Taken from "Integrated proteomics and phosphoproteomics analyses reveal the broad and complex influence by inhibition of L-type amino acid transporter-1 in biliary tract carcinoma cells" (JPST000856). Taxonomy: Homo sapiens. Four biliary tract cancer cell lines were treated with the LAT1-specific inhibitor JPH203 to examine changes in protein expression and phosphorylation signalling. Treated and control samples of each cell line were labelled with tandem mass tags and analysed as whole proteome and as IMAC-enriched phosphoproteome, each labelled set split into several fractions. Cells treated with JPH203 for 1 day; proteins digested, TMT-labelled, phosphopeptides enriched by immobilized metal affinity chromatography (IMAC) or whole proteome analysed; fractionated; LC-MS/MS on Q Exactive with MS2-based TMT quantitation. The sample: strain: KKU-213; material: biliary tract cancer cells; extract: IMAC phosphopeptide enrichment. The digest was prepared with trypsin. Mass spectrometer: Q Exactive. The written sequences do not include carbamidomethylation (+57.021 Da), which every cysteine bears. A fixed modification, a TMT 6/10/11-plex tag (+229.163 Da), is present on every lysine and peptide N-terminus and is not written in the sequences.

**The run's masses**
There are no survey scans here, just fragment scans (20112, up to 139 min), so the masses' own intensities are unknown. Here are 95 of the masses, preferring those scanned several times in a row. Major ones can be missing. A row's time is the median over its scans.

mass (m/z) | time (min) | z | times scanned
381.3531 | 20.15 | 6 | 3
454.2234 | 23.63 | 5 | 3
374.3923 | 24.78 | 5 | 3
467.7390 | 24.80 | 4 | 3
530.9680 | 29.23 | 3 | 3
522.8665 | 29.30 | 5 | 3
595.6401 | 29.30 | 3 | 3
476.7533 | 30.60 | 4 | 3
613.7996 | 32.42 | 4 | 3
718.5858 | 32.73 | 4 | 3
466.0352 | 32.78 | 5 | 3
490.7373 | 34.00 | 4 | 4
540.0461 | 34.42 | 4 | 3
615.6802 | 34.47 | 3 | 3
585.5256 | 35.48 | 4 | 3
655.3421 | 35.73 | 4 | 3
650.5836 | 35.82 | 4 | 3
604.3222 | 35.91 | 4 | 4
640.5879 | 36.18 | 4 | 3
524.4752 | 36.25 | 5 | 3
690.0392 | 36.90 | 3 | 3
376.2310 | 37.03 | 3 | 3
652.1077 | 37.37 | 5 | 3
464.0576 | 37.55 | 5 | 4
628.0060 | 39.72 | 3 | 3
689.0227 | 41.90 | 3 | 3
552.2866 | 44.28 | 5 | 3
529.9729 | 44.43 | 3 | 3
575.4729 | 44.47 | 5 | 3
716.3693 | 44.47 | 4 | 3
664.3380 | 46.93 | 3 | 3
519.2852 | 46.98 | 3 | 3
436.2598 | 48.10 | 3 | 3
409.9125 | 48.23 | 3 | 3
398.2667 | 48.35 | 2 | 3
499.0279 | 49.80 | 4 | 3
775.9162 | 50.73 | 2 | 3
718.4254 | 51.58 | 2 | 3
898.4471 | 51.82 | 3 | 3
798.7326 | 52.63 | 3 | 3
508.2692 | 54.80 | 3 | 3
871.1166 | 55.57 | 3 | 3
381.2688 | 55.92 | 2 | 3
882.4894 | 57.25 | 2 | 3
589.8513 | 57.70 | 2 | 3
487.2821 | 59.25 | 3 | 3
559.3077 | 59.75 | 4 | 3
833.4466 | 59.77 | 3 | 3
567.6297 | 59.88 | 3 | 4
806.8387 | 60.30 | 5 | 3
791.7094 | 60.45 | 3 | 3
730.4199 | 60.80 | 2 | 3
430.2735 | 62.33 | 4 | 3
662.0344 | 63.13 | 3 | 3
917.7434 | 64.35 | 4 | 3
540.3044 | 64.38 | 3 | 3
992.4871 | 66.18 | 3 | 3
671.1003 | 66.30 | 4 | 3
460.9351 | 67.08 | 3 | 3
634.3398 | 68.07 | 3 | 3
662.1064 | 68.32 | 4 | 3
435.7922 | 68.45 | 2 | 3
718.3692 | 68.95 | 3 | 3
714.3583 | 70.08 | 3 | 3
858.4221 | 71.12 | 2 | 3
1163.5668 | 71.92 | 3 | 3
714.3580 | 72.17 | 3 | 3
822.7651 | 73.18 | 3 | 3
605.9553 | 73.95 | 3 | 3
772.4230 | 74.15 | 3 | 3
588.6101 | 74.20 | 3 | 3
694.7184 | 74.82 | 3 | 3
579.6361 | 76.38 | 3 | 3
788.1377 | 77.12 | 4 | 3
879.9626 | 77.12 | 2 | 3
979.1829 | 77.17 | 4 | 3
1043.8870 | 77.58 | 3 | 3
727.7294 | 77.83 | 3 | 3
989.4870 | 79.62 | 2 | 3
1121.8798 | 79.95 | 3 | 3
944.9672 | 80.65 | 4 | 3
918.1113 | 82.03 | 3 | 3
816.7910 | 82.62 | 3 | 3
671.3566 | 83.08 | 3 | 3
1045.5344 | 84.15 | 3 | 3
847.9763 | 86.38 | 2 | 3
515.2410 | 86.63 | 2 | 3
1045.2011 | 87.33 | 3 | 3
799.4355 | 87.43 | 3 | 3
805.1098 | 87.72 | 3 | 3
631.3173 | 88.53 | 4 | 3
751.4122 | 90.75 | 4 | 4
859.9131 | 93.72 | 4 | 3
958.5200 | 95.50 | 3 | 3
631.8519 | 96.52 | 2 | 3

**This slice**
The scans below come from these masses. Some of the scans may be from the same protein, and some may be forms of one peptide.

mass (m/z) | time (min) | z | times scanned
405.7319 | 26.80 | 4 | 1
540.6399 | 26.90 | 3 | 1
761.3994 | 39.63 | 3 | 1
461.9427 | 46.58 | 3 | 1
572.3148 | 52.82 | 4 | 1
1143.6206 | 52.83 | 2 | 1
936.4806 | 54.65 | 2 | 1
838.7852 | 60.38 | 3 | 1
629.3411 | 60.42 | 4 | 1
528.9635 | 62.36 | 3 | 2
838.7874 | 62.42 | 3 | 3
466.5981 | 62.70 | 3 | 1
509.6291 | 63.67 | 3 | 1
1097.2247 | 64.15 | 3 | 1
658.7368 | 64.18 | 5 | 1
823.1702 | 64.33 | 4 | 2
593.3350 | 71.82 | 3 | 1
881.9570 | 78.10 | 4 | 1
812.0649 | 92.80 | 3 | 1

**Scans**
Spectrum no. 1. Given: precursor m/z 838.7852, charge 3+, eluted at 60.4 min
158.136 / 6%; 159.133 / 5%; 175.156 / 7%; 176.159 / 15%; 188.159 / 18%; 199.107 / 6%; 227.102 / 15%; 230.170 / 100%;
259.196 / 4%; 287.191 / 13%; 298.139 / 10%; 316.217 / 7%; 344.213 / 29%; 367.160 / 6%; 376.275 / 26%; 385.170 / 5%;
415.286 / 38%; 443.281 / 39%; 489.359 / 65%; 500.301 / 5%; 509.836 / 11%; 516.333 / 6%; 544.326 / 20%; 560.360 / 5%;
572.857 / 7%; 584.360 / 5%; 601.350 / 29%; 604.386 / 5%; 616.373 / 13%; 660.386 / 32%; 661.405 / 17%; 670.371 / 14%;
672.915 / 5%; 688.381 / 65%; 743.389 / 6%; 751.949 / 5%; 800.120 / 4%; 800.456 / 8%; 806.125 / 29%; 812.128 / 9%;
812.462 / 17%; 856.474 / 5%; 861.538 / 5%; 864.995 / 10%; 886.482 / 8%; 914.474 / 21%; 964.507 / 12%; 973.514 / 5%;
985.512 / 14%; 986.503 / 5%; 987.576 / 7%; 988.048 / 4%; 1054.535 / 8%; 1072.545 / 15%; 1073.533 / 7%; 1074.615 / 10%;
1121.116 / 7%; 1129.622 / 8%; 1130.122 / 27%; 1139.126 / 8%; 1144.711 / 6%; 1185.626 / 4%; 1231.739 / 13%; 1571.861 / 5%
Assignments: 376.275 -> y1 +K, 489.359 -> y2 +L, 604.386 -> y3 +D, 661.405 -> y4 +G, 509.836 -> y5²⁺ +K, 743.389 -> y18³⁺, 287.191 -> b1 +G, 344.213 -> b2 +G, 443.281 -> b3 +V, 544.326 -> b4 +T, 601.350 -> b5 +G, 688.381 -> b6 +S, 914.474 -> b8 +PE, 985.512 -> b9 +A, 1072.545 -> b10 +S, 1185.626 -> b11 +I, 1144.711 -> y7-H3PO4, 572.857 -> y7-H3PO4²⁺, 1231.739 -> y8-H3PO4, 616.373 -> y8-H3PO4²⁺, 672.915 -> y9-H3PO4²⁺, 751.949 -> y11-H3PO4²⁺, 864.995 -> y13-H3PO4²⁺, 670.371 -> b6-H2O, 1054.535 -> b10-H2O, 964.507 -> b17-H3PO4²⁺, 259.196 -> a1, 316.217 -> a2, 415.286 -> a3, 516.333 -> a4, 660.386 -> a6, 886.482 -> a8, 806.125 -> prec-H3PO4³⁺, 199.107 -> int PE-CO, 227.102 -> int PE, 298.139 -> int PEA, 385.170 -> int SPEA, 230.170 -> cleaved tag
Candidate peptides:
- GGVTGSPEASISGS(ph)KGDLK: strong

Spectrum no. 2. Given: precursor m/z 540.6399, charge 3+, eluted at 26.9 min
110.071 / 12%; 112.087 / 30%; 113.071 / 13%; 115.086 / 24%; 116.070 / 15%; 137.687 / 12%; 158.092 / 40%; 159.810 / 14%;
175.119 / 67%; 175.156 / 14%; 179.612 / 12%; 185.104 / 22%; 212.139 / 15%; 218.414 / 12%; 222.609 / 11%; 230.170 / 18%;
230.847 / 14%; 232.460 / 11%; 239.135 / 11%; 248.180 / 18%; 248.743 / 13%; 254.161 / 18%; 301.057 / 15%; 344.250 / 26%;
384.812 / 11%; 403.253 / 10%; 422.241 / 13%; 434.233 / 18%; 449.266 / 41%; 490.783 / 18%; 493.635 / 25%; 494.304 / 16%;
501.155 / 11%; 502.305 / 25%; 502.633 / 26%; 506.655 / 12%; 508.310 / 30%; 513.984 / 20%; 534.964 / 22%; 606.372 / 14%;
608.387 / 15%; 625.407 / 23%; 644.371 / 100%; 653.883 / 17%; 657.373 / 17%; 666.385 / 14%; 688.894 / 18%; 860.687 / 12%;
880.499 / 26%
Assignments: 175.119 -> y1 +R, 434.233 -> y4 +TSA, 644.371 -> y6 +PL, 449.266 -> y8²⁺ +PR, 158.092 -> y1-NH3, 880.499 -> y8-NH3, 490.783 -> y9-H3PO4²⁺, 625.407 -> b3-H3PO4, 534.964 -> prec-NH3³⁺, 112.087 -> imm R-NH3, 230.170 -> cleaved tag
Candidate peptides:
- RRT(ph)PRPLTSAR: very strong

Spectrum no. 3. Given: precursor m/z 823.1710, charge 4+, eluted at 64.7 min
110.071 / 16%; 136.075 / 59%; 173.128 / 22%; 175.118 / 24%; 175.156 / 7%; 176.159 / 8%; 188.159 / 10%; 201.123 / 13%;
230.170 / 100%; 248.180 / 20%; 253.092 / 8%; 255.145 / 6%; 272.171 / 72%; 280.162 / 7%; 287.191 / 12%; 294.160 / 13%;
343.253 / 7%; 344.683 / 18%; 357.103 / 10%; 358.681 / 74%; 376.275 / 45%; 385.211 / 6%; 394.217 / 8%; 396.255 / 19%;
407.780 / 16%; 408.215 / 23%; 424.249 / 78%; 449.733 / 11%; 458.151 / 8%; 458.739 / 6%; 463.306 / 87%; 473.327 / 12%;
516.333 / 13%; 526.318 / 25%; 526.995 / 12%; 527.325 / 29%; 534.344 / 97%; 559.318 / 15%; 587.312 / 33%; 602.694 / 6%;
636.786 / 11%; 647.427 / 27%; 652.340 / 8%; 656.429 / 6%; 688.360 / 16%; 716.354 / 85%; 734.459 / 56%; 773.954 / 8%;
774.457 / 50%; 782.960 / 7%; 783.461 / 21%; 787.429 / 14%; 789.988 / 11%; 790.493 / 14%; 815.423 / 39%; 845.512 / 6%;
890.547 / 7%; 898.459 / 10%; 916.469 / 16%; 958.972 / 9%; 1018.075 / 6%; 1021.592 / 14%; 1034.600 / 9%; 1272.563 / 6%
Assignments: 376.275 -> y1 +K, 463.306 -> y2 +S, 534.344 -> y3 +A, 647.427 -> y4 +L, 734.459 -> y5 +S, 890.547 -> y7 +GV, 1034.600 -> y9 +GS, 845.512 -> y13²⁺, 1018.075 -> y16²⁺ +DET, 287.191 -> b1 +G, 424.249 -> b2 +H, 587.312 -> b3 +Y, 294.160 -> b3²⁺, 716.354 -> b4 +E, 358.681 -> b4²⁺, 815.423 -> b5 +V, 408.215 -> b5²⁺, 916.469 -> b6 +T, 458.739 -> b6²⁺, 516.333 -> y3-H2O, 898.459 -> b6-H2O, 449.733 -> b6-H2O²⁺, 1272.563 -> b10-H3PO4, 636.786 -> b10-H3PO4²⁺, 958.972 -> b14-H3PO4²⁺, 396.255 -> a2, 559.318 -> a3, 688.360 -> a4, 787.429 -> a5, 173.128 -> int VT-CO, 201.123 -> int VT, 656.429 -> int GKLQ, 110.071 -> imm H, 136.075 -> imm Y, 230.170 -> cleaved tag
Candidate peptides:
- GHYEVTGS(ph)DDETGKLQGSGVSLASK: strong

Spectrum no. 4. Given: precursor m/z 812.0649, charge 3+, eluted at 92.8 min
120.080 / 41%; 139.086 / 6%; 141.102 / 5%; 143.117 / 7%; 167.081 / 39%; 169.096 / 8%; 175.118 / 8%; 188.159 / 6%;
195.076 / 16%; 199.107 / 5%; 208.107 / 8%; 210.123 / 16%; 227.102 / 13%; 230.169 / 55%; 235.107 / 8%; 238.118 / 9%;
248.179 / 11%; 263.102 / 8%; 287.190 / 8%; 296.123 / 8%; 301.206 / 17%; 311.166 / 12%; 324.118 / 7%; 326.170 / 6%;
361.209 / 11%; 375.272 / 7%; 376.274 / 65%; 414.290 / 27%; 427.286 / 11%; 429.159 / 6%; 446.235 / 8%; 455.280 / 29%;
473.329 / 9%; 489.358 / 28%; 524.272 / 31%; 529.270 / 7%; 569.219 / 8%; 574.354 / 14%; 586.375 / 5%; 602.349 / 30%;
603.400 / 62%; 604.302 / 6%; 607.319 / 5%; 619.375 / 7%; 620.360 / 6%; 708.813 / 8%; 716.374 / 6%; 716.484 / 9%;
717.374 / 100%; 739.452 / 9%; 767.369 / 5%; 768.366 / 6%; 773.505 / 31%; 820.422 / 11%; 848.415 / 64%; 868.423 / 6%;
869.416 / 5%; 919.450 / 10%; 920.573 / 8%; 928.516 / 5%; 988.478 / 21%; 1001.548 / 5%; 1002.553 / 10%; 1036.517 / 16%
Assignments: 376.274 -> y1 +K, 489.358 -> y2 +L, 603.400 -> y3 +N, 716.484 -> y4 +I, 773.505 -> y5 +G, 920.573 -> y6 +F, 287.190 -> b1 +G, 455.280 -> b3 +PA, 602.349 -> b4 +F, 717.374 -> b5 +N(deam), 848.415 -> b6 +M, 919.450 -> b7 +A, 586.375 -> y3-NH3, 988.478 -> b8-H3PO4, 427.286 -> a3, 574.354 -> a4, 820.422 -> a6, 141.102 -> int PA-CO, 169.096 -> int PA, 199.107 -> int PE-CO, 227.102 -> int PE, 235.107 -> int FN(deam)-CO, 263.102 -> int FN(deam), 429.159 -> int PESD, 120.080 -> imm F, 230.169 -> cleaved tag
Candidate peptides:
- GPAFN(deam)MAS(ph)PESDFGINLK: strong

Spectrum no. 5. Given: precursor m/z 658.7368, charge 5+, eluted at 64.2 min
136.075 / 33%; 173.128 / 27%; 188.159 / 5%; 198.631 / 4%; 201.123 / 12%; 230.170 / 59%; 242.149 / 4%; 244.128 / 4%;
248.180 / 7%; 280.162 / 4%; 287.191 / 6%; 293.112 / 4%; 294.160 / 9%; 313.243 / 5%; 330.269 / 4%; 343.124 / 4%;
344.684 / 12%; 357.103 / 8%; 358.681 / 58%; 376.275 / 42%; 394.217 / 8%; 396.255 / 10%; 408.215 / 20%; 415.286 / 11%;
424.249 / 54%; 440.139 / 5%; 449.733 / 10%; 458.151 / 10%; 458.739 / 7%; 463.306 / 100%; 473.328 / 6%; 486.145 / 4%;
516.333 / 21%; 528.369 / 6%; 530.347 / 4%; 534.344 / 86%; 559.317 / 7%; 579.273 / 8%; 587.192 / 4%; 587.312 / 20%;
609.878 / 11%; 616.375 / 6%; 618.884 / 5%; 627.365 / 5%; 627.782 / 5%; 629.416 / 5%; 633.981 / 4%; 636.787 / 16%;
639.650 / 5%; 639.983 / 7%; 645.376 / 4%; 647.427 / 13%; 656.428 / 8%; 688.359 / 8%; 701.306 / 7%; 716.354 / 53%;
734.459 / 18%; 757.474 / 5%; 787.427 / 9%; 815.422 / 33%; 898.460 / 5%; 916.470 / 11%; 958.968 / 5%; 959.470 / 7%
Same neutral mass as scan 3, at another charge and at about the same time. The peaks in common include scan 3's b5²⁺, b6, b6²⁺, y1, y2, y3, y4 and y5.
Assignments: 376.275 -> y1 +K, 463.306 -> y2 +S, 534.344 -> y3 +A, 647.427 -> y4 +L, 734.459 -> y5 +S, 287.191 -> b1 +G, 424.249 -> b2 +H, 587.312 -> b3 +Y, 294.160 -> b3²⁺, 716.354 -> b4 +E, 358.681 -> b4²⁺, 815.422 -> b5 +V, 408.215 -> b5²⁺, 916.470 -> b6 +T, 458.739 -> b6²⁺, 516.333 -> y3-H2O, 629.416 -> y4-H2O, 898.460 -> b6-H2O, 449.733 -> b6-H2O²⁺, 579.273 -> b9-H3PO4²⁺, 636.787 -> b10-H3PO4²⁺, 701.306 -> b11-H3PO4²⁺, 958.968 -> b14-H3PO4²⁺, 396.255 -> a2, 559.317 -> a3, 688.359 -> a4, 787.427 -> a5, 173.128 -> int VT-CO, 201.123 -> int VT, 242.149 -> int LQ, 244.128 -> int SGV, 293.112 -> int YE, 415.286 -> int GK, 528.369 -> int GKL, 645.376 -> int ETGK, 656.428 -> int GKLQ, 136.075 -> imm Y, 230.170 -> cleaved tag, 959.470 -> b14-H3PO4²⁺+i
Candidate peptides:
- GHYEVTGS(ph)DDETGKLQGSGVSLASK: strong
- GHYEVT(ph)GSDDETGKLQGSGVSLASK: very weak
The fragments leave the site open.

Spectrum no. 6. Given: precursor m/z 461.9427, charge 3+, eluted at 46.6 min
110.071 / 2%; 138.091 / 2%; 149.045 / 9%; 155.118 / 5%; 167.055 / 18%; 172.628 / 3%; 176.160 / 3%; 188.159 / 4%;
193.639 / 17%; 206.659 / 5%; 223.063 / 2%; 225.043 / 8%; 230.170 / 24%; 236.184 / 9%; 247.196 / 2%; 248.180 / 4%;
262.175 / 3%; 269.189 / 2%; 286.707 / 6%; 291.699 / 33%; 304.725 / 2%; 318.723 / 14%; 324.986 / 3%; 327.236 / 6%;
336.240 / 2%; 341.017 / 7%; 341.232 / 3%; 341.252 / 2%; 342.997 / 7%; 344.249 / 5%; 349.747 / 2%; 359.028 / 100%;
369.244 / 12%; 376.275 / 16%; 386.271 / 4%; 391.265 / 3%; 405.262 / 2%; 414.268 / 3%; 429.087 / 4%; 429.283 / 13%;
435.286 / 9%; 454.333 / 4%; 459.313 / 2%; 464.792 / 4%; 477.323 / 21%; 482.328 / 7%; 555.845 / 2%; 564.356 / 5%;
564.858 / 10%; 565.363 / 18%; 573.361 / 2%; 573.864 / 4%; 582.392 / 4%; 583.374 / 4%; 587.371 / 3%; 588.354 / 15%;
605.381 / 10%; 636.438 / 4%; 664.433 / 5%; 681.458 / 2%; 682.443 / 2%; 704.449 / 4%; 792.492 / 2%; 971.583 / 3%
Assignments: 376.275 -> y1 +K, 477.323 -> y2 +T, 605.381 -> y3 +Q, 704.449 -> y4 +V, 386.271 -> b1 +R, 193.639 -> b1²⁺, 459.313 -> y2-H2O, 587.371 -> y3-H2O, 588.354 -> y3-NH3, 482.328 -> b2-NH3, 582.392 -> b3-H3PO4, 291.699 -> b3-H3PO4²⁺, 681.458 -> b4-H3PO4, 341.232 -> b4-H3PO4²⁺, 405.262 -> b5-H3PO4²⁺, 429.283 -> prec-H3PO4³⁺, 230.170 -> cleaved tag
Candidate peptides:
- RLT(ph)VQTK: very strong

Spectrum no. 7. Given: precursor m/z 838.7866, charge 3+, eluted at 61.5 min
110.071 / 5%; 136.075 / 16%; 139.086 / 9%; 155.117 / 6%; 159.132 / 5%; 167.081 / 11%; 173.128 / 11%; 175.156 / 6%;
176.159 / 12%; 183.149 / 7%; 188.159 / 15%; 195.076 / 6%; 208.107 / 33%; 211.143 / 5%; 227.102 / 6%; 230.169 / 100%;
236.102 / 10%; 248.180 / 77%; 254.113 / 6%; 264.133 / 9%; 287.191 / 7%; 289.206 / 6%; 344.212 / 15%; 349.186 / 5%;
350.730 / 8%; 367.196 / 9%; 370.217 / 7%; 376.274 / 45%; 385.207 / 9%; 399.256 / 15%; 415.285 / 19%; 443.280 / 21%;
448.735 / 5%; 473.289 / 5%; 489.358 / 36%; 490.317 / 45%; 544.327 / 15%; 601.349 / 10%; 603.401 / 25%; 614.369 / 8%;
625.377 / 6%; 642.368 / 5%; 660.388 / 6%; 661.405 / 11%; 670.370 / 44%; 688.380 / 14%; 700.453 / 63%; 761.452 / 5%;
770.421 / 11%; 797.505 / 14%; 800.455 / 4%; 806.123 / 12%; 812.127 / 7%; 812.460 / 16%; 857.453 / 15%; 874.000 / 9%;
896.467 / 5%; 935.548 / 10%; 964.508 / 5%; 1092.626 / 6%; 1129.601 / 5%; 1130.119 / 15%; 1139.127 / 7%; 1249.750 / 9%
Same precursor as scan 1. A modification may sit on another residue here, which would move the fragments between the two sites. Recurring here: that scan's b1, b2, b3, b4, b5, y1, y2 and y4.
Assignments: 376.274 -> y1 +K, 489.358 -> y2 +L, 661.405 -> y4 +GD, 1249.750 -> y8, 625.377 -> y8²⁺, 874.000 -> y13²⁺, 287.191 -> b1 +G, 344.212 -> b2 +G, 443.280 -> b3 +V, 544.327 -> b4 +T, 601.349 -> b5 +G, 670.370 -> b6-H3PO4, 896.467 -> b8-H3PO4, 964.508 -> b17-H3PO4²⁺, 415.285 -> a3, 806.123 -> prec-H3PO4³⁺, 230.169 -> cleaved tag
Candidate peptides:
- GGVTGS(ph)PEASISGSKGDLK: strong

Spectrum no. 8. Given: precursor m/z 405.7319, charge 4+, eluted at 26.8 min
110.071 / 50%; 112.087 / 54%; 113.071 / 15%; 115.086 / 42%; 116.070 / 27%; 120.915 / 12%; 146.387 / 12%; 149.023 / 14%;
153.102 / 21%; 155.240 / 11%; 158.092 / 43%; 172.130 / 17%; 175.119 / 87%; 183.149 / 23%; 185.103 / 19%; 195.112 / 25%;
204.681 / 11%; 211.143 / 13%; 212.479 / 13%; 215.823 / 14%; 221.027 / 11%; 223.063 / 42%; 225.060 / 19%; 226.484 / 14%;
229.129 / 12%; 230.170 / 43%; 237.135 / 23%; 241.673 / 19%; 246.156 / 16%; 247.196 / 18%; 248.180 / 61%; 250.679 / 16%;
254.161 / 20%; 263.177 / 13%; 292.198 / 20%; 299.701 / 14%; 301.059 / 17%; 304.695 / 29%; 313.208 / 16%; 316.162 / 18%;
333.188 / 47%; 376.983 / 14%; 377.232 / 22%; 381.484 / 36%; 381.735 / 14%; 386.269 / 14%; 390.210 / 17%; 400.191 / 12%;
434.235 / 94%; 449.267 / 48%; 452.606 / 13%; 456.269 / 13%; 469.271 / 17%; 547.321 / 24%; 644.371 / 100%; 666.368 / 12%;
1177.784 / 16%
Same neutral mass as scan 2, at another charge and at about the same time. The peaks in common include that scan's y1, y4, y6 and y8²⁺.
Assignments: 175.119 -> y1 +R, 246.156 -> y2 +A, 333.188 -> y3 +S, 434.235 -> y4 +T, 547.321 -> y5 +L, 644.371 -> y6 +P, 449.267 -> y8²⁺ +PR, 386.269 -> b1 +R, 158.092 -> y1-NH3, 229.129 -> y2-NH3, 316.162 -> y3-NH3, 263.177 -> b2-NH3²⁺, 313.208 -> b3-H3PO4²⁺, 112.087 -> imm R-NH3, 230.170 -> cleaved tag
Candidate peptides:
- RRT(ph)PRPLTSAR: very strong

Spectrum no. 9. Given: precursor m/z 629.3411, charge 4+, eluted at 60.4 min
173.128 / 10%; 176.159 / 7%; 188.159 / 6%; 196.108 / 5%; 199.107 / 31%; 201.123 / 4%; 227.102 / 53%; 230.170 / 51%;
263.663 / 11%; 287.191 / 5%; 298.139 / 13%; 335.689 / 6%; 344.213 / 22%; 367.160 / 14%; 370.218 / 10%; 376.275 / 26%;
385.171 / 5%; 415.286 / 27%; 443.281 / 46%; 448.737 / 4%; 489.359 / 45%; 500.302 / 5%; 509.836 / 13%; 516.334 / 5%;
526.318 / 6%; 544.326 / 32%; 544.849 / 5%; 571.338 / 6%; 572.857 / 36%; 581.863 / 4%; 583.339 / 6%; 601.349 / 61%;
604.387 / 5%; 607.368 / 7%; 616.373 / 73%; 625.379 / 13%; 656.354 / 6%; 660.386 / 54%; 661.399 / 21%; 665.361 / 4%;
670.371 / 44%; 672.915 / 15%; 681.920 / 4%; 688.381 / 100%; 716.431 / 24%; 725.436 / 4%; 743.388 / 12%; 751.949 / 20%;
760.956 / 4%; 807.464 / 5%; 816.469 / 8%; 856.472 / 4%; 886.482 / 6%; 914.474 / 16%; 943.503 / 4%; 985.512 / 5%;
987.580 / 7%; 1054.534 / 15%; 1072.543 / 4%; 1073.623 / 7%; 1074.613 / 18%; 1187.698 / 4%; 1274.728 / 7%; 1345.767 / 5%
The same neutral mass as scan 1, in a different charge state and at about the same time. Shared peaks include that scan's b8, b9, b10, y1, y2, y3, y5²⁺ and y18³⁺.
Assignments: 376.275 -> y1 +K, 489.359 -> y2 +L, 604.387 -> y3 +D, 509.836 -> y5²⁺ +KG, 665.361 -> y8²⁺ +SGS(ph), 743.388 -> y18³⁺, 287.191 -> b1 +G, 344.213 -> b2 +G, 443.281 -> b3 +V, 544.326 -> b4 +T, 601.349 -> b5 +G, 688.381 -> b6 +S, 914.474 -> b8 +PE, 985.512 -> b9 +A, 1072.543 -> b10 +S, 572.857 -> y7-H3PO4²⁺, 616.373 -> y8-H3PO4²⁺, 656.354 -> y8-H2O²⁺, 672.915 -> y9-H3PO4²⁺, 716.431 -> y10-H3PO4²⁺, 751.949 -> y11-H3PO4²⁺, 816.469 -> y12-H3PO4²⁺, 526.318 -> b4-H2O, 583.339 -> b5-H2O, 670.371 -> b6-H2O, 1054.534 -> b10-H2O, 415.286 -> a3, 516.334 -> a4, 660.386 -> a6, 886.482 -> a8, 173.128 -> int VT-CO, 199.107 -> int PE-CO, 201.123 -> int VT, 227.102 -> int PE, 298.139 -> int PEA, 385.171 -> int SPEA, 230.170 -> cleaved tag
Candidate peptides:
- GGVTGSPEASISGS(ph)KGDLK: strong
- GGVTGSPEASIS(ph)GSKGDLK: very weak
The fragments leave the site open.

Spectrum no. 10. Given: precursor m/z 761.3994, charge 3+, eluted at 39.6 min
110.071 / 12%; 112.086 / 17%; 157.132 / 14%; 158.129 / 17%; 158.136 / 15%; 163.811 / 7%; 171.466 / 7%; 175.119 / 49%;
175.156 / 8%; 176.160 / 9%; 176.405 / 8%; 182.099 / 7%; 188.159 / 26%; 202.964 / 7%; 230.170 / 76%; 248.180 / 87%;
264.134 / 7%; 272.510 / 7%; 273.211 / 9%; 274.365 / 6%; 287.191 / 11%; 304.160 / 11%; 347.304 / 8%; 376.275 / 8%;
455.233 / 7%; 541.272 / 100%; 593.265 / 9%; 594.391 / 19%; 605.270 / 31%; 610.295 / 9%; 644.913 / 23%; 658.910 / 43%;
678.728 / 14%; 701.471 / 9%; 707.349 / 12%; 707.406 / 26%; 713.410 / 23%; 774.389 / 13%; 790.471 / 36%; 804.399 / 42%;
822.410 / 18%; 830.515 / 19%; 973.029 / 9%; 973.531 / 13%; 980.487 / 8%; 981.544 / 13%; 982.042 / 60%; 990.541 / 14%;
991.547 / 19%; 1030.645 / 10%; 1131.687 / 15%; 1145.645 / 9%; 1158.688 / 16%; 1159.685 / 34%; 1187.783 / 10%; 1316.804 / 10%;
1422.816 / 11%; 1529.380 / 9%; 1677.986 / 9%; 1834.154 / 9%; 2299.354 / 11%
Assignments: 175.119 -> y1 +R, 304.160 -> y2 +E, 605.270 -> y5 +PGM(ox), 287.191 -> b1 +G, 701.471 -> b3 +KG, 830.515 -> b4 +E, 1187.783 -> b5 +K, 594.391 -> b5²⁺, 1316.804 -> b6 +E, 658.910 -> b6²⁺, 541.272 -> y5-CH4SO, 790.471 -> b9-H3PO4²⁺, 112.086 -> imm R-NH3, 230.170 -> cleaved tag
Candidate peptides:
- GKGEKEPPS(ph)PGM(ox)ER: very strong

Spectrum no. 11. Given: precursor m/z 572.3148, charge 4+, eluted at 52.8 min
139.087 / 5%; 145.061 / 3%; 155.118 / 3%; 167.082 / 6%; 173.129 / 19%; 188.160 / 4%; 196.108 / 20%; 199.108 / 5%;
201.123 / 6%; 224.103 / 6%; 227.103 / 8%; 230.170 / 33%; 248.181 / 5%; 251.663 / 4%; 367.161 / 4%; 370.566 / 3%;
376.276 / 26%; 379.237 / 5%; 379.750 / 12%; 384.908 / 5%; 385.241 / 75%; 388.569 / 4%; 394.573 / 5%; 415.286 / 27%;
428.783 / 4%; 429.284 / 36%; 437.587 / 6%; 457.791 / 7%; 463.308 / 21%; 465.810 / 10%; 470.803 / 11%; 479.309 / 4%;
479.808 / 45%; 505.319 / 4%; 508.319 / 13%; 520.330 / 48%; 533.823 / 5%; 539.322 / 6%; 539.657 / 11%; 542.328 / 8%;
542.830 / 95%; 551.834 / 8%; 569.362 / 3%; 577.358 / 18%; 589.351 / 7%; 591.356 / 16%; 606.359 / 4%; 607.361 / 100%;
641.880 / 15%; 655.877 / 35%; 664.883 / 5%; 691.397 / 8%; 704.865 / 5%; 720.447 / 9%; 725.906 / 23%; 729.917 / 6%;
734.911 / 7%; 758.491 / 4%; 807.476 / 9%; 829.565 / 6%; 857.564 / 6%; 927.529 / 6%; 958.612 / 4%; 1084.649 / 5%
Assignments: 376.276 -> y1 +K, 463.308 -> y2 +S, 520.330 -> y3 +G, 607.361 -> y4 +S, 720.447 -> y5 +I, 807.476 -> y6 +S, 758.491 -> b4, 379.750 -> b4²⁺, 857.564 -> b5 +V, 429.284 -> b5²⁺, 958.612 -> b6 +T, 479.808 -> b6²⁺, 508.319 -> b7²⁺ +G, 704.865 -> b10²⁺ +S(ph)PE, 251.663 -> y3-H2O²⁺, 589.351 -> y4-H2O, 470.803 -> b6-H2O²⁺, 1084.649 -> b8-H3PO4, 542.830 -> b8-H3PO4²⁺, 591.356 -> b9-H3PO4²⁺, 655.877 -> b10-H3PO4²⁺, 691.397 -> b11-H3PO4²⁺, 734.911 -> b12-H3PO4²⁺, 829.565 -> a5, 145.061 -> int SG, 173.129 -> int VT-CO, 199.108 -> int PE-CO, 201.123 -> int VT, 227.103 -> int PE, 415.286 -> int KG, 230.170 -> cleaved tag
Candidate peptides:
- GKGGVTGS(ph)PEASISGSK: very strong

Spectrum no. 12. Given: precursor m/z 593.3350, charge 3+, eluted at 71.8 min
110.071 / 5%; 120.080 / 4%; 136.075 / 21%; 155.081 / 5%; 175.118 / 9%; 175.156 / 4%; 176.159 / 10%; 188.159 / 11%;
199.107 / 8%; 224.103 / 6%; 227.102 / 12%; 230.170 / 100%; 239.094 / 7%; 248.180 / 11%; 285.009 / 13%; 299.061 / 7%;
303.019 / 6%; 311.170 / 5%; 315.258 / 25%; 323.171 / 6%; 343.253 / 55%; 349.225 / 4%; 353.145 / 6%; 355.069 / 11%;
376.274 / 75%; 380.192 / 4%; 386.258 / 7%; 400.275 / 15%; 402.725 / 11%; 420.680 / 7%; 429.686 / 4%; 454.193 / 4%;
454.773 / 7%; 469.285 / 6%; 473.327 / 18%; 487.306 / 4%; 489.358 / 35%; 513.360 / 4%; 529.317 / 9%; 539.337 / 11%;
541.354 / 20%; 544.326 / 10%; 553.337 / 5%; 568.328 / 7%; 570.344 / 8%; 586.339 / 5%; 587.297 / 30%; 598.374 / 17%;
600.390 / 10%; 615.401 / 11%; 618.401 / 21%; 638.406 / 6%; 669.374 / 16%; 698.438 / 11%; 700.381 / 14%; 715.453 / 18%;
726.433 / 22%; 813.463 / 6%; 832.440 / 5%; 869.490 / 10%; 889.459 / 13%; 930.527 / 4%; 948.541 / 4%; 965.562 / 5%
Assignments: 376.274 -> y1 +K, 489.358 -> y2 +I, 618.401 -> y3 +E, 715.453 -> y4 +P, 343.253 -> b1 +L, 541.354 -> b3 +PT, 598.374 -> b4 +G, 726.433 -> b5 +Q, 600.390 -> y3-H2O, 349.225 -> y4-H2O²⁺, 965.562 -> b8-H3PO4, 315.258 -> a1, 513.360 -> a3, 698.438 -> a5, 155.081 -> int GP, 199.107 -> int PT, 227.102 -> int PE, 230.170 -> cleaved tag
Candidate peptides:
- LPTGQIS(ph)GPEIK: very strong

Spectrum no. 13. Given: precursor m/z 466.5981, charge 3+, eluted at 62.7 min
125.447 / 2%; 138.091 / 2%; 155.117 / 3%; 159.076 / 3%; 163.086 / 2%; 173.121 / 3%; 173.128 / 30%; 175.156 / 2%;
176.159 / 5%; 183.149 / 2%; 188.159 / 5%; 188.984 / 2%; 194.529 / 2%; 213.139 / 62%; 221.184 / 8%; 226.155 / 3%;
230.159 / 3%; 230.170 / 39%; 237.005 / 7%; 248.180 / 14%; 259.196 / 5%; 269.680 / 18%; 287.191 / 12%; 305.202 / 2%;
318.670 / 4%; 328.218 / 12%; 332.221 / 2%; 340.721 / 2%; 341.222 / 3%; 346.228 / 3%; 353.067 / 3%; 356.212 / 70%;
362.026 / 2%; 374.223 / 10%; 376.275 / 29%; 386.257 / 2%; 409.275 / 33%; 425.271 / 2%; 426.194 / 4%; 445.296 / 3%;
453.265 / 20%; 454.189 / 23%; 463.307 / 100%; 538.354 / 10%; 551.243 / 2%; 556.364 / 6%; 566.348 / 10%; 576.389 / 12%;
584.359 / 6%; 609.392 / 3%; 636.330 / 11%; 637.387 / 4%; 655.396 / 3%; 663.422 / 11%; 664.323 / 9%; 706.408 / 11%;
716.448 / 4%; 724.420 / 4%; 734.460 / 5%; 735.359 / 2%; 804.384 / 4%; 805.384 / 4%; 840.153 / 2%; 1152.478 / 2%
Assignments: 376.275 -> y1 +K, 463.307 -> y2 +S, 576.389 -> y3 +I, 663.422 -> y4 +S, 734.460 -> y5 +A, 287.191 -> b1 +G, 454.189 -> b2 +S(ph), 551.243 -> b3 +P, 664.323 -> b4 +L, 735.359 -> b5 +A, 445.296 -> y2-H2O, 716.448 -> y5-H2O, 356.212 -> b2-H3PO4, 453.265 -> b3-H3PO4, 566.348 -> b4-H3PO4, 637.387 -> b5-H3PO4, 724.420 -> b6-H3PO4, 804.384 -> b6-H2O, 259.196 -> a1, 426.194 -> a2, 636.330 -> a4, 159.076 -> int AS, 230.170 -> cleaved tag
Candidate peptides:
- GS(ph)PLASISK: very strong

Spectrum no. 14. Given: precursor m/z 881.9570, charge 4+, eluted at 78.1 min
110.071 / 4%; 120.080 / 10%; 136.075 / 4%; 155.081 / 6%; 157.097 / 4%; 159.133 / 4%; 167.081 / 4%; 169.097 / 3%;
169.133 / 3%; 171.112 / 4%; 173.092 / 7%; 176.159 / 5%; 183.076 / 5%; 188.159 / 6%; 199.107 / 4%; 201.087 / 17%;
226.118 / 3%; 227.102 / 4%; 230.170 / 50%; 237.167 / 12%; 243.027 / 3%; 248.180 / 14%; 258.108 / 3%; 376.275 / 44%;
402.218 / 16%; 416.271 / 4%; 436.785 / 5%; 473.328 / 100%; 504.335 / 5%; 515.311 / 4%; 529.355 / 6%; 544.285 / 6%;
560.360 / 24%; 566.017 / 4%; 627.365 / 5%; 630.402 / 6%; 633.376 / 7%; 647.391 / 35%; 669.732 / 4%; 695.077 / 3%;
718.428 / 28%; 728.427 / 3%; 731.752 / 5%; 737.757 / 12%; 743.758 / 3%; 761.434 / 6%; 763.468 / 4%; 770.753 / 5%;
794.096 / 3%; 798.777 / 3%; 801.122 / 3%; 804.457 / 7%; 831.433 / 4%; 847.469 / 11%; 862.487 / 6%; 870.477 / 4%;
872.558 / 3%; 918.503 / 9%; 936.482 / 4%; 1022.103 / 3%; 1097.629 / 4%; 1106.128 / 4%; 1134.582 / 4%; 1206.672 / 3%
Assignments: 376.275 -> y1 +K, 473.328 -> y2 +P, 237.167 -> y2²⁺, 560.360 -> y3 +S, 647.391 -> y4 +S, 718.428 -> y5 +A, 847.469 -> y6 +E, 918.503 -> y7 +A, 402.218 -> b2 +GD, 872.558 -> b4 +LK, 436.785 -> b4²⁺, 171.112 -> int LG, 173.092 -> int EA-CO, 183.076 -> int EA-H2O, 201.087 -> int EA, 258.108 -> int GEA, 230.170 -> cleaved tag
Candidate peptides:
- GDLKSSKAS(ph)LGS(ph)LEGEAEAEASSPK: very weak
- GDLKSS(ph)KAS(ph)LGSLEGEAEAEASSPK: very weak
- GDLKS(ph)SKAS(ph)LGSLEGEAEAEASSPK: very weak
- GDLKS(ph)S(ph)KASLGSLEGEAEAEASSPK: very weak
The fragments leave the site open.

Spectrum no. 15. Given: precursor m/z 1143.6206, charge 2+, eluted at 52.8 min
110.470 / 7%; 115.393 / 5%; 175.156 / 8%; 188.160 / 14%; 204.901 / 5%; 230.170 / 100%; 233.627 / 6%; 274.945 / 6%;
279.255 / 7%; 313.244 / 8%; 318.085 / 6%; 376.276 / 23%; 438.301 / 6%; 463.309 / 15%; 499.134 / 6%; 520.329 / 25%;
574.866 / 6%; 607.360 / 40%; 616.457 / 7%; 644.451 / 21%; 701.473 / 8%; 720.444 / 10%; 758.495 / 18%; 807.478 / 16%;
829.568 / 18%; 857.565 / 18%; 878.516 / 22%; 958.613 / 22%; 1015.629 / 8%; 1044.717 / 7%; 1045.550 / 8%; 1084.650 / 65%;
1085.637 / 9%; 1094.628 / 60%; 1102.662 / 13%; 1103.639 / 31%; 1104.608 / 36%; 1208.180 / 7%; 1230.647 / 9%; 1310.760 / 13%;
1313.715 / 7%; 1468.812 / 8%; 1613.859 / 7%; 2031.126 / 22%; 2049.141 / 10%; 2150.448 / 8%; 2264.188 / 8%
Same neutral mass as scan 11, in a different charge state and at about the same time. Shared peaks include that scan's b5, b6, y1, y2, y3, y4, y5 and y6.
Assignments: 376.276 -> y1 +K, 463.309 -> y2 +S, 520.329 -> y3 +G, 607.360 -> y4 +S, 720.444 -> y5 +I, 807.478 -> y6 +S, 878.516 -> y7 +A, 1104.608 -> y9 +PE, 644.451 -> b2 +GK, 701.473 -> b3 +G, 758.495 -> b4 +G, 857.565 -> b5 +V, 958.613 -> b6 +T, 1015.629 -> b7 +G, 1230.647 -> y11-H3PO4, 1084.650 -> b8-H3PO4, 1310.760 -> b10-H3PO4, 1468.812 -> b12-H3PO4, 616.457 -> a2, 829.568 -> a5, 1094.628 -> prec-H3PO4²⁺, 230.170 -> cleaved tag
Candidate peptides:
- GKGGVTGS(ph)PEASISGSK: very strong

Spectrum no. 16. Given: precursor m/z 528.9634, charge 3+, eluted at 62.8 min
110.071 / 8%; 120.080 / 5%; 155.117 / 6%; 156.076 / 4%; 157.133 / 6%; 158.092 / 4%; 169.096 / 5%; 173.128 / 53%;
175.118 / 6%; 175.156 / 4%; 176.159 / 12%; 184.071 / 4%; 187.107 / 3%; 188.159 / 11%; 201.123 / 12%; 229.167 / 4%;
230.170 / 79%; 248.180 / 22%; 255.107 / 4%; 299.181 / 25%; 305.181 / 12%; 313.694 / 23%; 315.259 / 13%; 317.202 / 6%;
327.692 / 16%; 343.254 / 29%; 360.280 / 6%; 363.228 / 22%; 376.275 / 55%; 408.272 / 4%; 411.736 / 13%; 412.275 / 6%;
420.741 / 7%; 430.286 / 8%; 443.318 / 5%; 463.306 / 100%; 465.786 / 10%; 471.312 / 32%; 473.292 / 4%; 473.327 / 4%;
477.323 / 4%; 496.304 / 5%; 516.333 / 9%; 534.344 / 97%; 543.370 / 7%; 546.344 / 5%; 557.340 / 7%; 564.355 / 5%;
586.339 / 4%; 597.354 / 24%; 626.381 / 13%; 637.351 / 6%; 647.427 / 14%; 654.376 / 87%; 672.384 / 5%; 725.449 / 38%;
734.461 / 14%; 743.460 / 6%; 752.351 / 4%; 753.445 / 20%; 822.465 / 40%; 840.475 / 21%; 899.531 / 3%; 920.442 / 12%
Relative to scan 5, the neutral mass is about 1704.78 Da lighter. The peaks in common include scan 5's y1, y2, y3, y4 and y5.
Assignments: 376.275 -> y1 +K, 463.306 -> y2 +S, 534.344 -> y3 +A, 647.427 -> y4 +L, 734.461 -> y5 +S, 343.254 -> b1 +L, 471.312 -> b2 +Q, 752.351 -> b5 +GS(ph)G, 516.333 -> y3-H2O, 597.354 -> b4-H3PO4, 654.376 -> b5-H3PO4, 753.445 -> b6-H3PO4, 840.475 -> b7-H3PO4, 920.442 -> b7-H2O, 315.259 -> a1, 443.318 -> a2, 496.304 -> prec-H3PO4³⁺, 169.096 -> int VS-H2O, 173.128 -> int SL-CO, 187.107 -> int VS, 201.123 -> int SL, 230.170 -> cleaved tag
Candidate peptides:
- LQGS(ph)GVSLASK: very strong

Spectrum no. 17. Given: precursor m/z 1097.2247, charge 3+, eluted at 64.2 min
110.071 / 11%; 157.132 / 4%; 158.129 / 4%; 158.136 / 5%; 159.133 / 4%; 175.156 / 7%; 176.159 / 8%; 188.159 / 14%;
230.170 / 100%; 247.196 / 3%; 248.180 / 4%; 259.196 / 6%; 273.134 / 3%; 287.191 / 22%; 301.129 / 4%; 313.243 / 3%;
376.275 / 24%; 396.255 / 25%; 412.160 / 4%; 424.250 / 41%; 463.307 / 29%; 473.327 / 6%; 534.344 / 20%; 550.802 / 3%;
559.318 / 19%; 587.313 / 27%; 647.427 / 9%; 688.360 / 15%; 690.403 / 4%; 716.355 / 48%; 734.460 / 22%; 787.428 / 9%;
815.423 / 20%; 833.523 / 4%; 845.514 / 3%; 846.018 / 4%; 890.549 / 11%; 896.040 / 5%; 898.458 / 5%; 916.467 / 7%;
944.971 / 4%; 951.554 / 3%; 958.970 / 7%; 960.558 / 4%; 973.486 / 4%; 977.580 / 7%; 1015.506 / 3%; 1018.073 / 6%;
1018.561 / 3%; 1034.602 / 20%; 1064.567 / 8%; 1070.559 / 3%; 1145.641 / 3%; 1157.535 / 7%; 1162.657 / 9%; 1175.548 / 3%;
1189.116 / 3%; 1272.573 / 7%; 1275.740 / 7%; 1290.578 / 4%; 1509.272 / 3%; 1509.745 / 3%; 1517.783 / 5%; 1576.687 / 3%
Same neutral mass as scan 3, in a different charge state. The peaks in common include that scan's y2, y3, y4, y5, y7, y9, y13²⁺ and y16²⁺.
Assignments: 376.275 -> y1 +K, 463.307 -> y2 +S, 534.344 -> y3 +A, 647.427 -> y4 +L, 734.460 -> y5 +S, 833.523 -> y6 +V, 890.549 -> y7 +G, 977.580 -> y8 +S, 1034.602 -> y9 +G, 1162.657 -> y10 +Q, 1275.740 -> y11 +L, 845.514 -> y13²⁺ +GK, 896.040 -> y14²⁺ +T, 960.558 -> y15²⁺ +E, 1018.073 -> y16²⁺ +D, 287.191 -> b1 +G, 424.250 -> b2 +H, 587.313 -> b3 +Y, 716.355 -> b4 +E, 815.423 -> b5 +V, 916.467 -> b6 +T, 973.486 -> b7 +G, 1145.641 -> y10-NH3, 951.554 -> y15-H2O²⁺, 898.458 -> b6-H2O, 1157.535 -> b9-H3PO4, 1272.573 -> b10-H3PO4, 958.970 -> b14-H3PO4²⁺, 1015.506 -> b15-H3PO4²⁺, 259.196 -> a1, 396.255 -> a2, 559.318 -> a3, 688.360 -> a4, 787.428 -> a5, 1064.567 -> prec-H3PO4³⁺, 273.134 -> int HY-CO, 301.129 -> int HY, 110.071 -> imm H, 230.170 -> cleaved tag, 846.018 -> y13²⁺+i
Candidate peptides:
- GHYEVTGS(ph)DDETGKLQGSGVSLASK: moderate
- GHYEVTGSDDET(ph)GKLQGSGVSLASK: very weak
The fragments leave the site open.

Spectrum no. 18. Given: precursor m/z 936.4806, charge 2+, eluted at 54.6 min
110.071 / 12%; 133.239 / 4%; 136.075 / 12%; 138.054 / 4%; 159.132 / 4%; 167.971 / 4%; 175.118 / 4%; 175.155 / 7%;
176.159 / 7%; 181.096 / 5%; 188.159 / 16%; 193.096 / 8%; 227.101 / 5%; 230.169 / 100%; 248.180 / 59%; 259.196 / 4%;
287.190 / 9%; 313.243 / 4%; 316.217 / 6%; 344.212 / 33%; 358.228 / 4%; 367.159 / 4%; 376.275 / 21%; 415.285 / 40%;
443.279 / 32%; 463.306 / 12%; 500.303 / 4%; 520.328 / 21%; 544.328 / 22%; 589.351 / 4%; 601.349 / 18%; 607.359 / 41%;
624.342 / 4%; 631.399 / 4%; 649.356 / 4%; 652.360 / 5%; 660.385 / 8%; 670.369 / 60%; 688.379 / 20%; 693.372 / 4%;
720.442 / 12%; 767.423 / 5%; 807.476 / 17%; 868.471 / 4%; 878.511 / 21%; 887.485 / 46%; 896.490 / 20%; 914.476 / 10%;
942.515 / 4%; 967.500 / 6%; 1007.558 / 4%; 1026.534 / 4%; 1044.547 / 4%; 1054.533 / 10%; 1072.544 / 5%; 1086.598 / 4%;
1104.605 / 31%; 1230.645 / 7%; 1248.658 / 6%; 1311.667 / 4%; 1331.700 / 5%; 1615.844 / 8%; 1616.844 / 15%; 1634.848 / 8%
Compared with scan 15, the neutral mass is about 414.28 Da lighter. The peaks in common include that scan's y1, y2, y3, y4, y5, y6, y7 and y9. Moved by the same mass: that scan's b3 to 287.190 (b1 here), b4 to 344.212 (b2 here), b5 to 443.279 (b3 here), b6 to 544.328 (b4 here), b7 to 601.349 (b5 here).
Assignments: 376.275 -> y1 +K, 463.306 -> y2 +S, 520.328 -> y3 +G, 607.359 -> y4 +S, 720.442 -> y5 +I, 807.476 -> y6 +S, 878.511 -> y7 +A, 1007.558 -> y8 +E, 1104.605 -> y9 +P, 287.190 -> b1 +G, 344.212 -> b2 +G, 443.279 -> b3 +V, 544.328 -> b4 +T, 601.349 -> b5 +G, 589.351 -> y4-H2O, 1086.598 -> y9-H2O, 1230.645 -> y11-H3PO4, 1331.700 -> y12-H3PO4, 670.369 -> b6-H3PO4, 767.423 -> b7-H3PO4, 967.500 -> b9-H3PO4, 1054.533 -> b10-H3PO4, 1311.667 -> b13-H3PO4, 259.196 -> a1, 316.217 -> a2, 415.285 -> a3, 887.485 -> prec-H3PO4²⁺, 227.101 -> int PE, 230.169 -> cleaved tag
Candidate peptides:
- GGVTGS(ph)PEASISGSK: very strong

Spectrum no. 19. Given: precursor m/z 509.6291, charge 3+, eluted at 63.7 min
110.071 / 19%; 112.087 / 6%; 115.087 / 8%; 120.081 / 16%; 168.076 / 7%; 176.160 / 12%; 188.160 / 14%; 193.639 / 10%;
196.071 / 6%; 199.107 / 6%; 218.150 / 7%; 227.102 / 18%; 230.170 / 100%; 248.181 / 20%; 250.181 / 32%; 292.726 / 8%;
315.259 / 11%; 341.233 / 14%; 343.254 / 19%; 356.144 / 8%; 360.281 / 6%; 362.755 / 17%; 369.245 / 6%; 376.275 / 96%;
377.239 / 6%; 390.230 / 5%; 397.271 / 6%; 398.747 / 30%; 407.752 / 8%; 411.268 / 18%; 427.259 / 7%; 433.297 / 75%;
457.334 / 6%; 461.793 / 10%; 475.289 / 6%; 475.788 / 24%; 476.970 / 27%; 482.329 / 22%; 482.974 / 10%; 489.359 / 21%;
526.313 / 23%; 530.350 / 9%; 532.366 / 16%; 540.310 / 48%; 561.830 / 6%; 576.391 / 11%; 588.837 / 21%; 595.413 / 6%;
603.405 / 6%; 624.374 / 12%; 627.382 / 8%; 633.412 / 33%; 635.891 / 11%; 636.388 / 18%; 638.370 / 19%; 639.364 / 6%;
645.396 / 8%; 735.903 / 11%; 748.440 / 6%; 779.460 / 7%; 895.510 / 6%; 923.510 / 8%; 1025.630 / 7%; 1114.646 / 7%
Assignments: 376.275 -> y1 +K, 489.359 -> y2 +L, 576.391 -> y3 +S, 633.412 -> y4 +G, 748.440 -> y5 +D, 343.254 -> b1 +I, 250.181 -> b2²⁺ +R, 482.329 -> b2-NH3, 595.413 -> b3-NH3, 341.233 -> b4-H3PO4²⁺, 398.747 -> b5-H3PO4²⁺, 427.259 -> b6-H3PO4²⁺, 315.259 -> a1, 476.970 -> prec-H3PO4³⁺, 112.087 -> imm R-NH3, 230.170 -> cleaved tag
Candidate peptides:
- IRLS(ph)DGSLK: very strong

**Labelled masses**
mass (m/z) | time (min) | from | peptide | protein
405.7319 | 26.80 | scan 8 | RRT(ph)PRPLTSAR | RRP1
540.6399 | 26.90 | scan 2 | RRT(ph)PRPLTSAR | RRP1
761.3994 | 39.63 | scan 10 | GKGEKEPPS(ph)PGM(ox)ER | RRP1
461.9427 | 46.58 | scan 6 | RLT(ph)VQTK | SPTBN1
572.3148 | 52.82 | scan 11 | GKGGVTGS(ph)PEASISGSK | AHNAK
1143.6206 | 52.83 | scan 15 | GKGGVTGS(ph)PEASISGSK | AHNAK
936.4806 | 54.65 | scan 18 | GGVTGS(ph)PEASISGSK | AHNAK
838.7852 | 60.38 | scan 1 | GGVTGSPEASISGS(ph)KGDLK | AHNAK
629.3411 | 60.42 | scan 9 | GGVTGSPEASISGS(ph)KGDLK (site uncertain) | AHNAK
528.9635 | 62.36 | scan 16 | LQGS(ph)GVSLASK | AHNAK
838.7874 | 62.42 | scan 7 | GGVTGS(ph)PEASISGSKGDLK | AHNAK
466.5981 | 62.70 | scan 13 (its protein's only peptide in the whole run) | GS(ph)PLASISK | NSD1 (rests on one peptide)
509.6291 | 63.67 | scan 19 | IRLS(ph)DGSLK | GTF3C2
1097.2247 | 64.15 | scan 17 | GHYEVTGS(ph)DDETGKLQGSGVSLASK (site uncertain) | AHNAK
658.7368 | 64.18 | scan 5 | GHYEVTGS(ph)DDETGKLQGSGVSLASK (site uncertain) | AHNAK
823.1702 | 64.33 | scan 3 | GHYEVTGS(ph)DDETGKLQGSGVSLASK | AHNAK
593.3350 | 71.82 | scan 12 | LPTGQIS(ph)GPEIK | AHNAK
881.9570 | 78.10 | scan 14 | GDLKSSKAS(ph)LGS(ph)LEGEAEAEASSPK (only a guess) | AHNAK, if the peptide is right
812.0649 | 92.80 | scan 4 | GPAFN(deam)MAS(ph)PESDFGINLK | AHNAK

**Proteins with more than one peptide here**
- Scans 1, 3, 4, 5, 7, 9, 11, 12, 15, 16, 17 and 18: 7 peptides of Neuroblast differentiation-associated protein AHNAK (AHNAK, Q09666). These scans cover residues 5513-5524, 5545-5562, 5724-5744 and 5834-5858 of its 5890 residues. Scan 14 may belong here too.
- Scans 2, 8 and 10: 2 peptides of Ribosomal RNA processing protein 1 homolog A (RRP1, P56182). These scans cover residues 375-388 and 434-444 of its 461 residues.